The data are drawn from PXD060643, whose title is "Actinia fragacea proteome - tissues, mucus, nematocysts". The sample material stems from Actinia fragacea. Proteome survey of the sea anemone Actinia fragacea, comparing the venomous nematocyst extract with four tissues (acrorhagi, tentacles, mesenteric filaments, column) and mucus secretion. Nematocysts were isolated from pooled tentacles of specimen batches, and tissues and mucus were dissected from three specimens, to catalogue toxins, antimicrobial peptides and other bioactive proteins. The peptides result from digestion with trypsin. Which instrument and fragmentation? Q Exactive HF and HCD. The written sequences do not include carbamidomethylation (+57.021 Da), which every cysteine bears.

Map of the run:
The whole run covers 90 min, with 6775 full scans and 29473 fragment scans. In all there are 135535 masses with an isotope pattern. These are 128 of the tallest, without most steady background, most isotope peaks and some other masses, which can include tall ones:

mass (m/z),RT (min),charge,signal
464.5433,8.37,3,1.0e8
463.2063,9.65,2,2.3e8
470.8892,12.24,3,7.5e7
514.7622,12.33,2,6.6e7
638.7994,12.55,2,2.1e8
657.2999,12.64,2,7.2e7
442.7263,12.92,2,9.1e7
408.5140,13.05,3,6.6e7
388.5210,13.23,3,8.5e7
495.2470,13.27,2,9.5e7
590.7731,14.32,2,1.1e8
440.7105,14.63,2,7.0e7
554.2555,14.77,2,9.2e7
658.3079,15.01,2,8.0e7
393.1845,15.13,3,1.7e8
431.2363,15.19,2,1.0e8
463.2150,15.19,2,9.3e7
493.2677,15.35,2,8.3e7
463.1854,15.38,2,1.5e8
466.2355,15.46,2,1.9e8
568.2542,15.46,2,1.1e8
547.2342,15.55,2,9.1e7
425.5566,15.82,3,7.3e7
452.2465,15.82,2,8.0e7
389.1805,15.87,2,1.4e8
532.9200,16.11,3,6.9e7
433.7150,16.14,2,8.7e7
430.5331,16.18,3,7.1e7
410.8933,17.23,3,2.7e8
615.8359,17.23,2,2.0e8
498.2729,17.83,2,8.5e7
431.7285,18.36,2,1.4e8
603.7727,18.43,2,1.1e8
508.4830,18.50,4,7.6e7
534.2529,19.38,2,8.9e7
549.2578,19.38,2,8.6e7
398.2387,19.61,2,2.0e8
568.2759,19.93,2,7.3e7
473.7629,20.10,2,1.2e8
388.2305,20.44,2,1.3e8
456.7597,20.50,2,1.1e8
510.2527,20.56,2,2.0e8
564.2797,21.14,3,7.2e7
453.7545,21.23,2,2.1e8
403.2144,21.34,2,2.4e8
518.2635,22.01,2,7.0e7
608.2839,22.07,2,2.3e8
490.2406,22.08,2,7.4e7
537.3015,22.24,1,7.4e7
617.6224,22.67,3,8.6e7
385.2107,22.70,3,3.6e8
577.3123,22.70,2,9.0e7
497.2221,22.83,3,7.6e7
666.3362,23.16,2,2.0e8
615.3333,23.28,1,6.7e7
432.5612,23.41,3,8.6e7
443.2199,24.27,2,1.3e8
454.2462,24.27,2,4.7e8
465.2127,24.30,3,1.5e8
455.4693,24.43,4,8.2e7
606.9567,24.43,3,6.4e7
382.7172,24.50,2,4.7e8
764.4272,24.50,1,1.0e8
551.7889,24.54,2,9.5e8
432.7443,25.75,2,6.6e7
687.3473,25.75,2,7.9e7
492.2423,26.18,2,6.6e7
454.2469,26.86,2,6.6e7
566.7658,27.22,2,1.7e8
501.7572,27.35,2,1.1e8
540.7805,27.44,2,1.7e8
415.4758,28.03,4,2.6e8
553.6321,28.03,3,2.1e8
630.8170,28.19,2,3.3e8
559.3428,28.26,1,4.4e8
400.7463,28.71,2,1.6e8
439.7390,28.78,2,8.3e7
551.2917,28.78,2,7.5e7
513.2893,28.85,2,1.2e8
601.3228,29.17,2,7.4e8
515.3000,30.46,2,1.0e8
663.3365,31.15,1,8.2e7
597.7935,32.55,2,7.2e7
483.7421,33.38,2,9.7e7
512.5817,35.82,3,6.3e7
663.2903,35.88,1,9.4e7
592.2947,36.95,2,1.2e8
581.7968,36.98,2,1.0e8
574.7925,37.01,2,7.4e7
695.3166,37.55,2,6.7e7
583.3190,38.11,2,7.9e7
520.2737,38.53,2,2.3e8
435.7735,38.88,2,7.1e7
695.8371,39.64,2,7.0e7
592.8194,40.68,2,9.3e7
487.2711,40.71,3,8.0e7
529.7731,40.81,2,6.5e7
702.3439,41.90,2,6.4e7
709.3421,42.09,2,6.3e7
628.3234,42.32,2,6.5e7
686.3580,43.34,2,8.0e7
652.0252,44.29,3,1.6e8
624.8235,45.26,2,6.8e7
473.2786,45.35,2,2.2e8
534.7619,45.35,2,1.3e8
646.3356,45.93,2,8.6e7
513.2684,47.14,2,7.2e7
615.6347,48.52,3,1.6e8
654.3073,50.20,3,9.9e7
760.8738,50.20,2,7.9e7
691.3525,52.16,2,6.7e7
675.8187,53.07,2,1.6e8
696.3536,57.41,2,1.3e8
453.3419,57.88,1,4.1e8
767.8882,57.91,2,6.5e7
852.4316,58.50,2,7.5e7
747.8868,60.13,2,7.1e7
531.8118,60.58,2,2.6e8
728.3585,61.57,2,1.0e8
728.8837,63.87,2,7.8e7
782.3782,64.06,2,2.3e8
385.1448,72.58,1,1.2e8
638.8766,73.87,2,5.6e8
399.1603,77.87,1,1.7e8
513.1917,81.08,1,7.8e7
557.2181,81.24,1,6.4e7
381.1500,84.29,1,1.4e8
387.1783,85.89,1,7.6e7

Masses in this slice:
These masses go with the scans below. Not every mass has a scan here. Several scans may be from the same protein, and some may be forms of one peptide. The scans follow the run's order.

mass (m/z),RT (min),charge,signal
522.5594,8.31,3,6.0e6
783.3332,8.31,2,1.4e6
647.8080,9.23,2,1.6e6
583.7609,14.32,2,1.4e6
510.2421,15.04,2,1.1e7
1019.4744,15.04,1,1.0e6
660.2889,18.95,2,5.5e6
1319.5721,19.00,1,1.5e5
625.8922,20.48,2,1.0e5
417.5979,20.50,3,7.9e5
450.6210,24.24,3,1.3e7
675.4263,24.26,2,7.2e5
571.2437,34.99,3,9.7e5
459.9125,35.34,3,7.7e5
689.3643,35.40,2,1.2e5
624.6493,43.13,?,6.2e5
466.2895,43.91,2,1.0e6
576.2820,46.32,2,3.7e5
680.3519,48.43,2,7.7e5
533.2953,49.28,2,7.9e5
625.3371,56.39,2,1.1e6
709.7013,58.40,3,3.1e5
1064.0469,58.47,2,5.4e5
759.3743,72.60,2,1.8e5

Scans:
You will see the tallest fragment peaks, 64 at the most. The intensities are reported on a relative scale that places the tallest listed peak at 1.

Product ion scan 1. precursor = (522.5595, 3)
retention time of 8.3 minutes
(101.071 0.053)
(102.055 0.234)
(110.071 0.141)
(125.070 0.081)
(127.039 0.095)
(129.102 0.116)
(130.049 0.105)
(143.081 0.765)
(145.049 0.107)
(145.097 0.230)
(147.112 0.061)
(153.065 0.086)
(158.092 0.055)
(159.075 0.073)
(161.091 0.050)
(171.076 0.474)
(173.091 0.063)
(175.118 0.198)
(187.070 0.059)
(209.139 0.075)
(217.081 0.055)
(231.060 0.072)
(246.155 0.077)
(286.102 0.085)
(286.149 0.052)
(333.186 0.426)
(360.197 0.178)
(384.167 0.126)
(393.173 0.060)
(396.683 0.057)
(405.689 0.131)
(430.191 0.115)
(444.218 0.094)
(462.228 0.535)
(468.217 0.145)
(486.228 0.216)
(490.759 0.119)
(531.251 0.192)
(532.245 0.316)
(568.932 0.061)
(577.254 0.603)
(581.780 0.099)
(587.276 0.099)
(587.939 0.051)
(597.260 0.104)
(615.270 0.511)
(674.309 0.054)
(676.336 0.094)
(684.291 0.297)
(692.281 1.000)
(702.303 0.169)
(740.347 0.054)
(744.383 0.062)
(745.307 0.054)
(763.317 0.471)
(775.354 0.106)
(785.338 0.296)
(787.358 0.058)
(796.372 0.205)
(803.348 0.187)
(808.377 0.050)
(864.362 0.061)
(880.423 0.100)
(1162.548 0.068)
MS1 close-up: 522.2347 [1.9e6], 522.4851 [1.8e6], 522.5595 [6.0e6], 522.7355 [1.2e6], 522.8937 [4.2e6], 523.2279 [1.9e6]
Suggested sequence: EREAESTADDESAR 99%
Peak assignments: a1 102.055, int TA-CO 145.097, y1-NH3 158.092, int SA 159.075, int TA 173.091, y1 175.118, int AD 187.070, int ES 217.081, int DD 231.060, y2 246.155, b2 286.149, y3 333.186, b7-H2O++ 393.173, y4-H2O 444.218, y4 462.228, b4-H2O 468.217, b4 486.228, y5 577.254, a5 587.276, b5-H2O 597.260, b5 615.270, a6 674.309, b6-H2O 684.291, y6 692.281, b6 702.303, y7-H2O 745.307, y7 763.317, a7 775.354, b7-H2O 785.338, b7 803.348, y8 864.362

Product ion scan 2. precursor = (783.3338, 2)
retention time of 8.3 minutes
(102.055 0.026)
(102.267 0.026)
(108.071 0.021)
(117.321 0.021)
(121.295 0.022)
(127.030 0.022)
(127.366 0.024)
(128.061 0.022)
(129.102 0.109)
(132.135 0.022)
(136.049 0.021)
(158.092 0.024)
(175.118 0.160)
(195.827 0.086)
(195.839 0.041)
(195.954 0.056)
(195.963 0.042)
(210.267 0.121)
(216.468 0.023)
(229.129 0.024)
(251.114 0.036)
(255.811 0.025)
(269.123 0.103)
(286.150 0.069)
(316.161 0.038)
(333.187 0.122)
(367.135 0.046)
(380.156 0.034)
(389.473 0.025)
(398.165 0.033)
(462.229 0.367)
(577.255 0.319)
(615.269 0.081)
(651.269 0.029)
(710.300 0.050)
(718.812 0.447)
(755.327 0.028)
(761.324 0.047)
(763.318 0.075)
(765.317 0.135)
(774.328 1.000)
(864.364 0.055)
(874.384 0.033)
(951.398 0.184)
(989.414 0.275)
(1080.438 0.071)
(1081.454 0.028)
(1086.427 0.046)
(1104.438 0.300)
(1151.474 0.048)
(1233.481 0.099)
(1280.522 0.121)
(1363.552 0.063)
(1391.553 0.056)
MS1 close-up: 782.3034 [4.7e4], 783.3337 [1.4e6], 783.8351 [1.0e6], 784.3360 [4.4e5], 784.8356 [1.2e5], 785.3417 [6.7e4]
The same neutral mass as scan 1, at another charge and at about the same time. Recurring here: scan 1's b2, b5, y1, y3, y4, y5, y7 and y8.
Suggested sequence: EREAESTADDESAR 99%
Peak assignments: a1 102.055, y1-NH3 158.092, y1 175.118, y2-NH3 229.129, b2-NH3 269.123, b2 286.150, y3-NH3 316.161, y3 333.187, b3-NH3 398.165, y4 462.229, y5 577.255, b5 615.269, y13-NH3++ 710.300, y13++ 718.812, y7 763.318, parent-H2O++ 774.328, y8 864.364, b8 874.384, y9 951.398, b9 989.414, y10 1080.438, b10-H2O 1086.427, b10 1104.438, y11 1151.474, b11 1233.481, y12 1280.522, a13 1363.552, b13 1391.553

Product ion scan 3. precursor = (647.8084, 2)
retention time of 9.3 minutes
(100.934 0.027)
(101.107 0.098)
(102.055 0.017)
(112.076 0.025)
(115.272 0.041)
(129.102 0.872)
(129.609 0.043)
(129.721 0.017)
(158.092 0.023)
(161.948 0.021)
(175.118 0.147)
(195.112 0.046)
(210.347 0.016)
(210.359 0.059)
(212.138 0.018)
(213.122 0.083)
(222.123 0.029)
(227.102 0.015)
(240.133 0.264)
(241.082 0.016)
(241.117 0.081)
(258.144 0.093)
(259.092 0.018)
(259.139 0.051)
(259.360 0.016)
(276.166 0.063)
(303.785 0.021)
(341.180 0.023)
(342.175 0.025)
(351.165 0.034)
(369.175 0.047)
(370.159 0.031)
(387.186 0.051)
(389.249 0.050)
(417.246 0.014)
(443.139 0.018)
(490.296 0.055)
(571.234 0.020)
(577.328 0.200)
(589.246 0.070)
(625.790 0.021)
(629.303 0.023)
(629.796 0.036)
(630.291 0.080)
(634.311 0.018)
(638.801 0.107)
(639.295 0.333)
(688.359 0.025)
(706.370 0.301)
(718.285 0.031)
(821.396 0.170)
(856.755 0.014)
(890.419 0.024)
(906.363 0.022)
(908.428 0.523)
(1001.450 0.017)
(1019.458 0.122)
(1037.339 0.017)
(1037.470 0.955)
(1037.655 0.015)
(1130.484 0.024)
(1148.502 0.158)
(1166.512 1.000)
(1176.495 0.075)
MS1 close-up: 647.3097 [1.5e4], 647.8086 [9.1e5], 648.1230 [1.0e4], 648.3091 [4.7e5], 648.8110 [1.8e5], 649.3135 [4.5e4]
Suggested sequence: KEESDESTLTR 99%
Peak assignments: a1 101.107, imm E 102.055, y1-NH3 158.092, y1 175.118, b2-H2O 240.133, int EE-H2O 241.082, b2-NH3 241.117, b2 258.144, int EE 259.092, y2-NH3 259.139, y2 276.166, b3-H2O 369.175, b3-NH3 370.159, b3 387.186, y3 389.249, y4 490.296, b5-H2O 571.234, y5 577.328, b5 589.246, parent-H2O++ 638.801, parent-NH3++ 639.295, y6-H2O 688.359, y6 706.370, b6 718.285, y7 821.396, y8-H2O 890.419, b8 906.363, y8 908.428, y9 1037.470, y10-H2O 1148.502, y10 1166.512

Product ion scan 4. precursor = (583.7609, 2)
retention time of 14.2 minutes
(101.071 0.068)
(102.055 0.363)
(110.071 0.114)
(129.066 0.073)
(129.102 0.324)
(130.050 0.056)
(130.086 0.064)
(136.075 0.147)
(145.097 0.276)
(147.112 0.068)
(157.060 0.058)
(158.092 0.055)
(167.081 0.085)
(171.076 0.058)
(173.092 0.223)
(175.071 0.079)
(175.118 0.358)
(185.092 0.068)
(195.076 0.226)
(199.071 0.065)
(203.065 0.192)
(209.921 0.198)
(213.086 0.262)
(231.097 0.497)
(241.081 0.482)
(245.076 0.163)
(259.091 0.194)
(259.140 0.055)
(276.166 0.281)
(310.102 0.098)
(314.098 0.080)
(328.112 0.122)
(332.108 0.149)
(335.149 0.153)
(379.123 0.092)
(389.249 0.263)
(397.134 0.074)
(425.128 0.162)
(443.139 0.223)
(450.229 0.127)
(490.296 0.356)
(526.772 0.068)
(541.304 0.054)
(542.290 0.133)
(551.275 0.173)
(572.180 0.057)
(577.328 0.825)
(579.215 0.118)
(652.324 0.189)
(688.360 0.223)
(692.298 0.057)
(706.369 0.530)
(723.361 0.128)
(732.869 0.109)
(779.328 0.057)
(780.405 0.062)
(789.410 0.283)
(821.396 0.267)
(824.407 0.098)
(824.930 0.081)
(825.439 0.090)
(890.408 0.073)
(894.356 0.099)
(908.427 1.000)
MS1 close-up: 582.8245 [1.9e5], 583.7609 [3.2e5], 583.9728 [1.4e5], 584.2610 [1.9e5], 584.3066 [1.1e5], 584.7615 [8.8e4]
Relative to scan 3, this peptide measures about 128.10 Da lighter. Shared peaks include that scan's y1, y2, y3, y4, y5, y6, y7 and y8. Shifted by that mass: that scan's b3 to 259.091 (b2 here).
Suggested sequence: EESDESTLTR 99%
Peak assignments: a1 102.055, y1-NH3 158.092, int SD-CO 175.071, y1 175.118, int SD 203.065, a2 231.097, b2-H2O 241.081, int DE 245.076, b2 259.091, y2-NH3 259.140, y2 276.166, int ESD-H2O 314.098, b3-H2O 328.112, int ESD 332.108, y3 389.249, b4-H2O 443.139, y4 490.296, b5-H2O 572.180, y5 577.328, y6-H2O 688.360, y6 706.369, y7 821.396, y8 908.427

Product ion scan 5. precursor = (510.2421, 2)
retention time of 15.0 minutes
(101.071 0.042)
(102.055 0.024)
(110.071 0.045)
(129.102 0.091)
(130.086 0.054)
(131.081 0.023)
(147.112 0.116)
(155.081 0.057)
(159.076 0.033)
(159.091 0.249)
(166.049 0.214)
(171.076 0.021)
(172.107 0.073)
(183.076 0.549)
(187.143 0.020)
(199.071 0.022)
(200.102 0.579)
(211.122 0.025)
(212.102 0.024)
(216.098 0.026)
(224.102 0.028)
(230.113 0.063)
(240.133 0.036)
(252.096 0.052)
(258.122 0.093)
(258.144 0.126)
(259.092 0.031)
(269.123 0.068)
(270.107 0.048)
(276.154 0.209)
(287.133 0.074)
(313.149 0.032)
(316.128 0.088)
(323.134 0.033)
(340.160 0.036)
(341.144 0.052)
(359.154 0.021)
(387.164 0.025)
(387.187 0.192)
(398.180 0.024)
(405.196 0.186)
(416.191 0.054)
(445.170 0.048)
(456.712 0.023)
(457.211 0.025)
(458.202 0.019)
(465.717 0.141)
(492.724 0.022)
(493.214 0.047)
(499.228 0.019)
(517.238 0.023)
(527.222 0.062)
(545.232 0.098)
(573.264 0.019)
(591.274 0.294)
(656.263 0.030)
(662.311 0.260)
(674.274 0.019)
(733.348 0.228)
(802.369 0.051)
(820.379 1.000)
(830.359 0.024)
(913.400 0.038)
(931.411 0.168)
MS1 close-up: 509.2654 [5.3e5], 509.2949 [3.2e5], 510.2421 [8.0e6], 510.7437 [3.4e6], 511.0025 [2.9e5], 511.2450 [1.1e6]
Suggested sequence: AQSAAWEEK 99%
Peak assignments: imm Q 101.071, imm E 102.055, y1-H2O 129.102, y1-NH3 130.086, int SA-CO 131.081, y1 147.112, int SA 159.076, imm W 159.091, a2 172.107, b2-NH3 183.076, b2 200.102, int SAA-H2O 212.102, int QS 216.098, int SAA 230.113, int AW 258.122, y2-H2O 258.144, int EE 259.092, b3-H2O 269.123, b3-NH3 270.107, y2 276.154, b3 287.133, int WE 316.128, b4-H2O 340.160, b4-NH3 341.144, int AWE 387.164, y3-H2O 387.187, y3 405.196, int SAAW 416.191, int WEE 445.170, int AAWE 458.202, y8-H2O++ 465.717, y4-H2O 573.264, y4 591.274, y5 662.311, y6 733.348, y7-H2O 802.369, y7 820.379, y8-NH3 931.411

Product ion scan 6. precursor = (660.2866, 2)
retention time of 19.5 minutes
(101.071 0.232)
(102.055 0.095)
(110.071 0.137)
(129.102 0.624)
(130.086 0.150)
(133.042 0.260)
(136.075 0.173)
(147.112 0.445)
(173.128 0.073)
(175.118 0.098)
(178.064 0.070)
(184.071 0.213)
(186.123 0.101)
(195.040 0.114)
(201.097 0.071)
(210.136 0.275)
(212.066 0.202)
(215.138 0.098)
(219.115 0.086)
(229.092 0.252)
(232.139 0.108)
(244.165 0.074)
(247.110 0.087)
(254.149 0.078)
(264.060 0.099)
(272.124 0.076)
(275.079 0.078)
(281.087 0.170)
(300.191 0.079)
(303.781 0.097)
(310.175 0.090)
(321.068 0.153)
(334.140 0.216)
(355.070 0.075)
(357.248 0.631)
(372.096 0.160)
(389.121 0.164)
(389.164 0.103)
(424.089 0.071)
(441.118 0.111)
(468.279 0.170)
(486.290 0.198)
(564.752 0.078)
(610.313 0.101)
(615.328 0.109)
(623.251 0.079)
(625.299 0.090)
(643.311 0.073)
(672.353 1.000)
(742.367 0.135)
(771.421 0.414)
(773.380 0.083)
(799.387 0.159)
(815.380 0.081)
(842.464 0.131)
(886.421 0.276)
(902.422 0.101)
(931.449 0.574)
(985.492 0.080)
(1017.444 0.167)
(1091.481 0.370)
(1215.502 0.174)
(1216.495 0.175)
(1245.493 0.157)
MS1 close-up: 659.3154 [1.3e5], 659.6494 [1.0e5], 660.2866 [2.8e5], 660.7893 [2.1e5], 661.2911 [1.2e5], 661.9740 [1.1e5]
Suggested sequence: NNCCVGEEPIK 99%
Peak assignments: imm E 102.055, y1-H2O 129.102, y1-NH3 130.086, imm C(cam) 133.042, y1 147.112, a2 201.097, b2-NH3 212.066, b2 229.092, int NC 275.079, int CC 321.068, y3 357.248, b3-NH3 372.096, b3 389.121, y4-H2O 468.279, y4 486.290, y5 615.328, y6 672.353, y7 771.421, y8 931.449, y9 1091.481

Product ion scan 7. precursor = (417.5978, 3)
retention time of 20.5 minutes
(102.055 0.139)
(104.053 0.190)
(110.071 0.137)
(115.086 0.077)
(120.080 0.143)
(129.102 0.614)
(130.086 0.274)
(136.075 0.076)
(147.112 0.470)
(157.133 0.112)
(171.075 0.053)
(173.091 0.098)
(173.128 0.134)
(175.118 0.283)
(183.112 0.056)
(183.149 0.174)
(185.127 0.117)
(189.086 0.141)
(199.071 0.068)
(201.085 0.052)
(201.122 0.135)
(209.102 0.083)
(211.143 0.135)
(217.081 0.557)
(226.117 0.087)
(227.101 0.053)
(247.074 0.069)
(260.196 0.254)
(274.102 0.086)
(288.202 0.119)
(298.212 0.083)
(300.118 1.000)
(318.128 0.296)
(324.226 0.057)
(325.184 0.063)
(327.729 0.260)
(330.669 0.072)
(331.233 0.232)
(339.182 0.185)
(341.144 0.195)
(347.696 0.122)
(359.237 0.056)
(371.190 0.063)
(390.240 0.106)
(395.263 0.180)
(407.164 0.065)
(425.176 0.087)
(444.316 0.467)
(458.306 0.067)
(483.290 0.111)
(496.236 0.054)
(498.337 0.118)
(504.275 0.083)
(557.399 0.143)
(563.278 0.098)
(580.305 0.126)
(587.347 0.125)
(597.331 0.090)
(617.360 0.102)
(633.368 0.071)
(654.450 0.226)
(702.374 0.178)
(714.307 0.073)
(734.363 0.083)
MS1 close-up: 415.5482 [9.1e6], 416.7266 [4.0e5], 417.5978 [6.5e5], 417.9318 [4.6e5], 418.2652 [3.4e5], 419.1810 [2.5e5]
Suggested sequence: KKPENPLIAIK 99%
Peak assignments: imm E 102.055, b2++ 129.102, y1-NH3 130.086, y1 147.112, y2 260.196, int LIA 298.212, int PLI 324.226, int NPL 325.184, y6++ 327.729, y3 331.233, b6-NH3++ 339.182, int PEN 341.144, b6++ 347.696, int PLIA 395.263, y4 444.316, b4 483.290, y5 557.399, b5-NH3 580.305, b5 597.331, y6 654.450

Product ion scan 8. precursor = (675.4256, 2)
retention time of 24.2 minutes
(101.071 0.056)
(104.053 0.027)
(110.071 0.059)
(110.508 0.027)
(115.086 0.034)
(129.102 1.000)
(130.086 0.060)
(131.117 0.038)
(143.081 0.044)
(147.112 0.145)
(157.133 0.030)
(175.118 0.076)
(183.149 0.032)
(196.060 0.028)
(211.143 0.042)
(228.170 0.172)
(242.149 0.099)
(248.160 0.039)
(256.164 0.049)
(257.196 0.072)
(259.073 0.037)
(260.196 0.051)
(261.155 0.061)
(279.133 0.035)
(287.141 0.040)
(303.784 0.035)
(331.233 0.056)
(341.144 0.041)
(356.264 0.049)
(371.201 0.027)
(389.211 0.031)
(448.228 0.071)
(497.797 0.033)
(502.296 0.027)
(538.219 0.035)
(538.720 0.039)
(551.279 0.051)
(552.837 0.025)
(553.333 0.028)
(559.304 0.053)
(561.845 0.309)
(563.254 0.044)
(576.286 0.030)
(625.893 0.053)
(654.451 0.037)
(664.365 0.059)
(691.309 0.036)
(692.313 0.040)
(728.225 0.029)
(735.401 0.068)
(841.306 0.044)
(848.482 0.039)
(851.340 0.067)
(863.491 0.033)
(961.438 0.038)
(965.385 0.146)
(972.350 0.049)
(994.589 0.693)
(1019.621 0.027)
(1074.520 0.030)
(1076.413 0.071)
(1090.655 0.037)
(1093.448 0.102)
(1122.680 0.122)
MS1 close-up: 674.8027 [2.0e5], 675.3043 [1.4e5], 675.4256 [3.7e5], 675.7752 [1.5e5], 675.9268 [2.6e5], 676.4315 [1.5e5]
Against scan 7, this peptide measures about 99.07 Da heavier. Recurring here: that scan's y1, y2, y3 and y6.
Suggested sequence: VKKPENPLIAIK 99%
Peak assignments: y1-H2O 129.102, y1-NH3 130.086, y1 147.112, b2-NH3 211.143, b2 228.170, y2 260.196, y3 331.233, int PEN 341.144, b3 356.264, y9++ 497.797, int PENPL 551.279, y10-H2O++ 552.837, y10-NH3++ 553.333, y10++ 561.845, y11++ 625.893, y6 654.451, int PENPLI 664.365, y9 994.589, b9 1019.621, b10 1090.655, y10 1122.680

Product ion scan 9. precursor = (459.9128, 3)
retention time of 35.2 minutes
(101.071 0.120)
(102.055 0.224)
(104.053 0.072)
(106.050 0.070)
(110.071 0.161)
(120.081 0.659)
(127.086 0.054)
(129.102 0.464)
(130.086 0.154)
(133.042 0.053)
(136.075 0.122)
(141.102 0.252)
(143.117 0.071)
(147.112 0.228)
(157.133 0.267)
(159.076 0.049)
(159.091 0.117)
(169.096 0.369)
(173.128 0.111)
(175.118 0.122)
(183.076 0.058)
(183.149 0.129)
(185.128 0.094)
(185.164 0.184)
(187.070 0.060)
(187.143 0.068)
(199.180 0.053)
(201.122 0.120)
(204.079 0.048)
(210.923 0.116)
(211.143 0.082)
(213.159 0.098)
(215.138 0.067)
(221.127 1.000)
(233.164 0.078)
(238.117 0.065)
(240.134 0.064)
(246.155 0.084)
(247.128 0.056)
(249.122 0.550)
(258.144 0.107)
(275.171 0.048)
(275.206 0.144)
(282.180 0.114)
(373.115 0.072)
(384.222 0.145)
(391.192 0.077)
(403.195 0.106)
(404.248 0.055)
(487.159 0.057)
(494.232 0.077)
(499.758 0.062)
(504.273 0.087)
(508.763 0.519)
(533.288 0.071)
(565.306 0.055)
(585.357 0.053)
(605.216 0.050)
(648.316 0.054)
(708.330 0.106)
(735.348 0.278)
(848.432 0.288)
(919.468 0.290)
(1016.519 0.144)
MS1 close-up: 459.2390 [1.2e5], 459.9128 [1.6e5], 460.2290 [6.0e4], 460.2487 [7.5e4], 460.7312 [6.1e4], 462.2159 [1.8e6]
Suggested sequence: TFIPALSDEEKK 99%
Peak assignments: imm E 102.055, imm F 120.081, y1-H2O 129.102, y1-NH3 130.086, int PA-CO 141.102, y1 147.112, int AL-CO 157.133, int PA 169.096, int LS-CO 173.128, int IP-CO 183.149, int AL 185.128, int LS 201.122, int IP 211.143, a2 221.127, b2 249.122, y4-H2O++ 258.144, y2 275.206, int IPA 282.180, y3 404.248, y9-H2O++ 499.758, y9++ 508.763, y4 533.288, y10++ 565.306, y5 648.316, y6 735.348, y7 848.432, y8 919.468, y9 1016.519

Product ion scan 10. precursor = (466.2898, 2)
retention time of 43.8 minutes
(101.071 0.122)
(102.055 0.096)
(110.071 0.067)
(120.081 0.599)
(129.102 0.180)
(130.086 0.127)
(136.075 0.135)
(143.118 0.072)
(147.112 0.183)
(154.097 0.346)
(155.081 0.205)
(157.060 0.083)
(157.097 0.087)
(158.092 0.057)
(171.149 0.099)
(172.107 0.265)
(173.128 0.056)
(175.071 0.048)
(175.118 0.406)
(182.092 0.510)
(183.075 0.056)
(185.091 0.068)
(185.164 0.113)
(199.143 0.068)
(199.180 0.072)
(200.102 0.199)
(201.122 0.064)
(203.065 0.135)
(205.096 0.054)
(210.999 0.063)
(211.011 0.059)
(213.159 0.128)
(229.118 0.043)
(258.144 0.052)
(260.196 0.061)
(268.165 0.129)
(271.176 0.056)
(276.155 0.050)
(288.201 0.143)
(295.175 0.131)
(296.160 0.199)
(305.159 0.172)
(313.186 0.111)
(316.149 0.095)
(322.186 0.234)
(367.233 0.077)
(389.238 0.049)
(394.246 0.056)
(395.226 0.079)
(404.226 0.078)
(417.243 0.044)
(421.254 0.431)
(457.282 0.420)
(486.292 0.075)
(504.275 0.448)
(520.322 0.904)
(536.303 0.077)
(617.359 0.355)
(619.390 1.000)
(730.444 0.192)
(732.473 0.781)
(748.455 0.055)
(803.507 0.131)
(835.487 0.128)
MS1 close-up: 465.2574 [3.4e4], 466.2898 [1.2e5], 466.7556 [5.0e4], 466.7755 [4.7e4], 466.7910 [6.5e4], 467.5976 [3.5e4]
Suggested sequence: QAIVVVFR 99%
Peak assignments: a1 101.071, imm F 120.081, y1-NH3 158.092, int VV-CO 171.149, a2 172.107, y1 175.118, b2-H2O 182.092, b2-NH3 183.075, int IV-CO 185.164, int VV 199.143, b2 200.102, int IV 213.159, b3-H2O 295.175, b3-NH3 296.160, y2-NH3 305.159, b3 313.186, y2 322.186, b4-H2O 394.246, b4-NH3 395.226, y3-NH3 404.226, y3 421.254, parent-H2O++ 457.282, y4 520.322, y5 619.390, y6 732.473, y7 803.507

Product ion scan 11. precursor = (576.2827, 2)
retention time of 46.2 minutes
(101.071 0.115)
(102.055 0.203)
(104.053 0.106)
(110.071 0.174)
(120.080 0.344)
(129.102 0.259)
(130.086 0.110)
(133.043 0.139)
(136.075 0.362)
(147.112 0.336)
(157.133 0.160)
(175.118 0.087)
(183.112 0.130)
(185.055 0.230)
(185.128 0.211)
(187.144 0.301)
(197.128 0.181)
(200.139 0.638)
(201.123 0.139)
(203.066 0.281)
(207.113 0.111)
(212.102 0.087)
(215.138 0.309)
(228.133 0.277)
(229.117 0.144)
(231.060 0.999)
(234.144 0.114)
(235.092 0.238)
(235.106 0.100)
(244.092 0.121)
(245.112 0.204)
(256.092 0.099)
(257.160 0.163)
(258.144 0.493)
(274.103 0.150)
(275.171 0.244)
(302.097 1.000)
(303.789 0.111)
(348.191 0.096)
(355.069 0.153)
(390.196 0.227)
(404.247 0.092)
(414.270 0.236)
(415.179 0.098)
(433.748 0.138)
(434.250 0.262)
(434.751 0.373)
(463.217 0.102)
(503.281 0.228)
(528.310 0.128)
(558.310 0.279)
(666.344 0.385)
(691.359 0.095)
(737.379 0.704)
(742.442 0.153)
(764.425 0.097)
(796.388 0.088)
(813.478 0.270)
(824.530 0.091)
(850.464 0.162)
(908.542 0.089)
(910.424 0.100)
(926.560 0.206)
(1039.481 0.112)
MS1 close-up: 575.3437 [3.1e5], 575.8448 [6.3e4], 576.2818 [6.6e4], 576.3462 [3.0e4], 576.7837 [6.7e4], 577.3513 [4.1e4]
Suggested sequence: DDALAYLDQK 99%
Peak assignments: imm Q 101.071, y1-H2O 129.102, y1-NH3 130.086, imm Y 136.075, y1 147.112, int AL-CO 157.133, int AL 185.128, int LD-CO 201.123, a2 203.066, int AY-CO 207.113, int LD 229.117, b2 231.060, int AY 235.106, int DQ 244.092, y2-H2O 257.160, y2-NH3 258.144, a3 274.103, y2 275.171, b3 302.097, int LAY 348.191, y3 390.196, b4 415.179, int AYLD 463.217, y4 503.281, y5 666.344, y6 737.379, y7 850.464

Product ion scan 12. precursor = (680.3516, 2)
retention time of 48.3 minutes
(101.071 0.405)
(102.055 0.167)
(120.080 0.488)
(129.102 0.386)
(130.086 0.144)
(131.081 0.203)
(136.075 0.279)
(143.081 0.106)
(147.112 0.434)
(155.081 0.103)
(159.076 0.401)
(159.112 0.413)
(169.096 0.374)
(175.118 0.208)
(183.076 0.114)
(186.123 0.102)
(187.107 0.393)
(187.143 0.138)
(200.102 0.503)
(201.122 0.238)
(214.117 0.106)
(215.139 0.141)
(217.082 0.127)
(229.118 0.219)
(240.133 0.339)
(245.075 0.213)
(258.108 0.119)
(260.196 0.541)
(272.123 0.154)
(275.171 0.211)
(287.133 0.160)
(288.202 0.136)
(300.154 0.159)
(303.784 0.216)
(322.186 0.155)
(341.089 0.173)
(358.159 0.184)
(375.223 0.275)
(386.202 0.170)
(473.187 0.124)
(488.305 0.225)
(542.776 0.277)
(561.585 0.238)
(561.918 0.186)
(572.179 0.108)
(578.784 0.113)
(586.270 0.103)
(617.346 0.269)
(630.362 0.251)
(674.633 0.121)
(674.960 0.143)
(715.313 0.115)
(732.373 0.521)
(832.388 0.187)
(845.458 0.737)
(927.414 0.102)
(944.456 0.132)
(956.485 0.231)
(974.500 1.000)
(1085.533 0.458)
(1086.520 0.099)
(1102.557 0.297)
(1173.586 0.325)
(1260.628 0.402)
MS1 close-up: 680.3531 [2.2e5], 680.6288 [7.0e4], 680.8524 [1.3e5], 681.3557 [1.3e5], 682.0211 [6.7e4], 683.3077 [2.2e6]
Suggested sequence: VSAQELDELDLK 99%
Peak assignments: imm Q 101.071, imm E 102.055, y1-H2O 129.102, y1-NH3 130.086, int SA-CO 131.081, y1 147.112, int SA 159.076, a2 159.112, b2-H2O 169.096, b2 187.107, int AQ 200.102, int LD-CO 201.122, int DE-CO 217.082, int LD 229.118, b3-H2O 240.133, int DE 245.075, int QE 258.108, y2 260.196, int SAQ 287.133, int ELD 358.159, y3 375.223, b4 386.202, int DELD 473.187, y4 488.305, y9-H2O++ 542.776, y10-NH3++ 578.784, y5 617.346, y6 732.373, y7 845.458, y8-H2O 956.485, y8 974.500, y9-NH3 1085.533, y9 1102.557, y10 1173.586, y11 1260.628

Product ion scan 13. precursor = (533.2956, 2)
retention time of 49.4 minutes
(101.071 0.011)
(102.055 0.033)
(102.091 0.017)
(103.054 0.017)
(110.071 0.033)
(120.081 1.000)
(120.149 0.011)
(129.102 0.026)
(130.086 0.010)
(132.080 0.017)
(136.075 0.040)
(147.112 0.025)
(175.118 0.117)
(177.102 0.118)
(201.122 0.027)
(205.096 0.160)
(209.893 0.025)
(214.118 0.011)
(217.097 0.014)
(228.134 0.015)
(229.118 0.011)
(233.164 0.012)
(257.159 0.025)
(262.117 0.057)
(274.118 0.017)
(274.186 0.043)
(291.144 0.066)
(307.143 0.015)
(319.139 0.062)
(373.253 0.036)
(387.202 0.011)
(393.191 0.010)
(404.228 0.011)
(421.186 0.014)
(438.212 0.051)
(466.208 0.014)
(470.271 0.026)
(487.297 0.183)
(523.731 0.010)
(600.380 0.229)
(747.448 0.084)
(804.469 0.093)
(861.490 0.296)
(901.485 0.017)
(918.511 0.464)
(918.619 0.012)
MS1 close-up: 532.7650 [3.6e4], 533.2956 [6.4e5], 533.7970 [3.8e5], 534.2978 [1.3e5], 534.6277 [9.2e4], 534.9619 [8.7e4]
Suggested sequence: FGGGFINVVR 99%
Peak assignments: imm F 120.081, y1 175.118, a2 177.102, b2 205.096, int NV 214.118, int IN 228.134, y2-NH3 257.159, b3 262.117, y2 274.186, a4 291.144, b4 319.139, y3 373.253, a5 438.212, b5 466.208, y4-NH3 470.271, y4 487.297, y5 600.380, y6 747.448, y7 804.469, y8 861.490, y9-NH3 901.485, y9 918.511

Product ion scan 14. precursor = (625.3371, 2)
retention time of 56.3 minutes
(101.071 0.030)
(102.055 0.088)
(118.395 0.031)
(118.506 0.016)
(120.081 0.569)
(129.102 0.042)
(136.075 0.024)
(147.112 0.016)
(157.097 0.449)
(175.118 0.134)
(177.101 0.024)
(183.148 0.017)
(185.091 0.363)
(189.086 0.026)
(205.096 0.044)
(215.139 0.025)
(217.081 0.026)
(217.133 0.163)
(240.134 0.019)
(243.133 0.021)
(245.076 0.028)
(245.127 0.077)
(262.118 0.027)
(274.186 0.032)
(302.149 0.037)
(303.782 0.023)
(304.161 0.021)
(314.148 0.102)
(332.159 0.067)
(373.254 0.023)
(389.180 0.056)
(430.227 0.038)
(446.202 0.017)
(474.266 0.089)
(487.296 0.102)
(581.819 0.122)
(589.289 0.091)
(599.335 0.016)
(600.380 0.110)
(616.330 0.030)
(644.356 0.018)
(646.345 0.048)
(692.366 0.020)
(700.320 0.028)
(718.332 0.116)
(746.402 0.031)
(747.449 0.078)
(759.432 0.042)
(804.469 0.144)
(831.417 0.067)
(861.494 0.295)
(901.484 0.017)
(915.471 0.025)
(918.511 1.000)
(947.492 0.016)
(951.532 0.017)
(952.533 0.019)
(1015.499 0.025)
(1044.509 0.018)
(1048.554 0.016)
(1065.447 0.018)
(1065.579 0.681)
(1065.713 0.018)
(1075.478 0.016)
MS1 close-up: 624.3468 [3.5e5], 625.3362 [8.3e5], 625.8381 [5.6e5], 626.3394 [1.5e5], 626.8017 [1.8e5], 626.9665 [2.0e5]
Compared with scan 13, the neutral mass is about 184.08 Da heavier. Recurring here: scan 13's y2, y3, y4, y5, y6, y7, y8 and y9. Moved by the same mass: scan 13's b2 to 389.180 (b4 here), b3 to 446.202 (b5 here).
Suggested sequence: SPFGGGFINVVR 99%
Peak assignments: imm F 120.081, a2 157.097, y1 175.118, int FG-CO 177.101, b2 185.091, int FG 205.096, int PF-CO 217.133, int PF 245.127, int FGG 262.118, y2 274.186, int PFG 302.149, a3 304.161, b3-H2O 314.148, b3 332.159, y3 373.254, b4 389.180, b5 446.202, int FINV 474.266, y4 487.296, y11++ 581.819, y5 600.380, parent-H2O++ 616.330, y6 747.449, y7 804.469, y8 861.494, y9-NH3 901.484, y9 918.511, y10-NH3 1048.554, y10 1065.579

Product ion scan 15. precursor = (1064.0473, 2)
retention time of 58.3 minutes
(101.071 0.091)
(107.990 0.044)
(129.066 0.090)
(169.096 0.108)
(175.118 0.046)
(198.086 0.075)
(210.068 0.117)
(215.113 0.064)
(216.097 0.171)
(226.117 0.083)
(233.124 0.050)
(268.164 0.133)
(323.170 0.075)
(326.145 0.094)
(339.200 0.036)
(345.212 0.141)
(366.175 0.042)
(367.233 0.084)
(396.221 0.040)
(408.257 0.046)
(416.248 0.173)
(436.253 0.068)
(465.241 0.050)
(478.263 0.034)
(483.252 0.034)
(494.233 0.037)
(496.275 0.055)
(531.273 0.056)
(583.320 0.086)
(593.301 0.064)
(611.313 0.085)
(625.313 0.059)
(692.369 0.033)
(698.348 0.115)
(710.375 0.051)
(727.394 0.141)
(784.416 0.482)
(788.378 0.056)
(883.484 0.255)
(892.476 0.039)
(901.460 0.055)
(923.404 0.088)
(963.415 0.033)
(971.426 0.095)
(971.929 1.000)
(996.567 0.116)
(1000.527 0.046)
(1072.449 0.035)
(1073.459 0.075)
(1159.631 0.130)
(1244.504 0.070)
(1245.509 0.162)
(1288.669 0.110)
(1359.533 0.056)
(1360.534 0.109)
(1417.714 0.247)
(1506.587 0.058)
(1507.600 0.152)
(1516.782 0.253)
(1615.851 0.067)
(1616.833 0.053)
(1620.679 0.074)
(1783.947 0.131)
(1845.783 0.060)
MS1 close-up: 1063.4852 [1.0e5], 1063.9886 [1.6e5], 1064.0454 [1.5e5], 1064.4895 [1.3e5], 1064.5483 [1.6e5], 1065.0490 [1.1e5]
Suggested sequence: GASQPAVVEEYIVGPVDAPTK 99%
Peak assignments: a2 101.071, b2 129.066, int PA 169.096, b3-H2O 198.086, b3 216.097, int QP 226.117, int PAV 268.164, b4-H2O 326.145, y3 345.212, int PAVV 367.233, int QPAV 396.221, y4 416.248, b6-H2O 494.233, int PAVVE 496.275, y5 531.273, a7 583.320, b7-H2O 593.301, b7 611.313, int PAVVEE 625.313, b8-H2O 692.369, b8 710.375, y7 727.394, y8 784.416, y9 883.484, y17++ 892.476, y10 996.567, y11 1159.631, y12 1288.669, y13 1417.714, y14 1516.782, y15 1615.851, y17 1783.947

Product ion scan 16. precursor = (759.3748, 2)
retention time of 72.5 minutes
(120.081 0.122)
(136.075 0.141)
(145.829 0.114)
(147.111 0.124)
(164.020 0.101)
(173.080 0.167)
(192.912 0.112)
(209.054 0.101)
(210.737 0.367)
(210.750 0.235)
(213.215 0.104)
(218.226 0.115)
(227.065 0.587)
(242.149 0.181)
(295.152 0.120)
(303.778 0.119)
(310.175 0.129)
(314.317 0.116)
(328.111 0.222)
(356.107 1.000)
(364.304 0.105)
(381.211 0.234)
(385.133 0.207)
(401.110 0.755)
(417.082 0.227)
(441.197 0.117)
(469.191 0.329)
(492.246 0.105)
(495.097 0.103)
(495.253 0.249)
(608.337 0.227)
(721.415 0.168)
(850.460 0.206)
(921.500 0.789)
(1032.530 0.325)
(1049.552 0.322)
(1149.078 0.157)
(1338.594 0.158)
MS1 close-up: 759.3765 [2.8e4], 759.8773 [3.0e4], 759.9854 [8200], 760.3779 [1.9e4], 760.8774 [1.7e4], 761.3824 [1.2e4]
Suggested sequence: unknown

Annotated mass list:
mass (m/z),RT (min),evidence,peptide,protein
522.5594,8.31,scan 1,EREAESTADDESAR,RNA-binding protein 25-like isoform X1 (A0A6P8J6Q8)
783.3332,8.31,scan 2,EREAESTADDESAR,RNA-binding protein 25-like isoform X1 (A0A6P8J6Q8)
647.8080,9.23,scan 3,KEESDESTLTR,RNA-binding protein 25-like isoform X1 (A0A6P8J6Q8)
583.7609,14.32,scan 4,EESDESTLTR,RNA-binding protein 25-like isoform X1 (A0A6P8J6Q8)
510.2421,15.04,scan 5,AQSAAWEEK,RNA-binding protein 25-like isoform X1 (A0A6P8J6Q8)
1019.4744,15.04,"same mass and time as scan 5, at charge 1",AQSAAWEEK,RNA-binding protein 25-like isoform X1 (A0A6P8J6Q8)
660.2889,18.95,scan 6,NNCCVGEEPIK,Pancreatic secretory granule membrane major glycoprotein GP2-like (A0A6P8IFQ9)
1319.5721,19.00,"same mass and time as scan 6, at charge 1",NNCCVGEEPIK,Pancreatic secretory granule membrane major glycoprotein GP2-like (A0A6P8IFQ9)
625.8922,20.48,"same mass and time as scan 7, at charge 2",KKPENPLIAIK,RNA-binding protein 25-like isoform X1 (A0A6P8J6Q8)
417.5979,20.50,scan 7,KKPENPLIAIK,RNA-binding protein 25-like isoform X1 (A0A6P8J6Q8)
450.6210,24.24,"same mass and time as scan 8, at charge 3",VKKPENPLIAIK,RNA-binding protein 25-like isoform X1 (A0A6P8J6Q8)
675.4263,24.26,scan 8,VKKPENPLIAIK,RNA-binding protein 25-like isoform X1 (A0A6P8J6Q8)
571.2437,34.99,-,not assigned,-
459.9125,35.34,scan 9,TFIPALSDEEKK,Amine oxidase (A0A6P8IRY0)
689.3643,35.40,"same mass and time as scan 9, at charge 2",TFIPALSDEEKK,Amine oxidase (A0A6P8IRY0)
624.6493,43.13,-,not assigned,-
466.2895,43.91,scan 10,QAIVVVFR,Amine oxidase (A0A6P8IRY0)
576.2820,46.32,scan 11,DDALAYLDQK,Amine oxidase (A0A6P8IRY0)
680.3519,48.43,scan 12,VSAQELDELDLK,RNA-binding protein 25-like isoform X1 (A0A6P8J6Q8)
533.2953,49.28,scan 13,FGGGFINVVR,RNA-binding protein 25-like isoform X1 (A0A6P8J6Q8)
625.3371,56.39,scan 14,SPFGGGFINVVR,RNA-binding protein 25-like isoform X1 (A0A6P8J6Q8)
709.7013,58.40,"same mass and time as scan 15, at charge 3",GASQPAVVEEYIVGPVDAPTK,Amine oxidase (A0A6P8IRY0)
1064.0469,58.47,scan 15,GASQPAVVEEYIVGPVDAPTK,Amine oxidase (A0A6P8IRY0)
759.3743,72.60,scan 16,not assigned,-

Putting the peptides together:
- Scans 1, 2, 3, 4, 5, 7, 8, 12, 13 and 14: 9 peptides of RNA-binding protein 25-like isoform X1 (LOC116309075, A0A6P8J6Q8, Actinia tenebrosa). These scans cover residues 50-63, 69-79, 227-238, 312-323, 325-333 and 354-365 of its 441 residues.
- Scans 9, 10, 11 and 15: 4 peptides of Amine oxidase (LOC116304326, A0A6P8IRY0, Actinia tenebrosa). These scans cover residues 112-121, 129-157 and 298-309 of its 313 residues.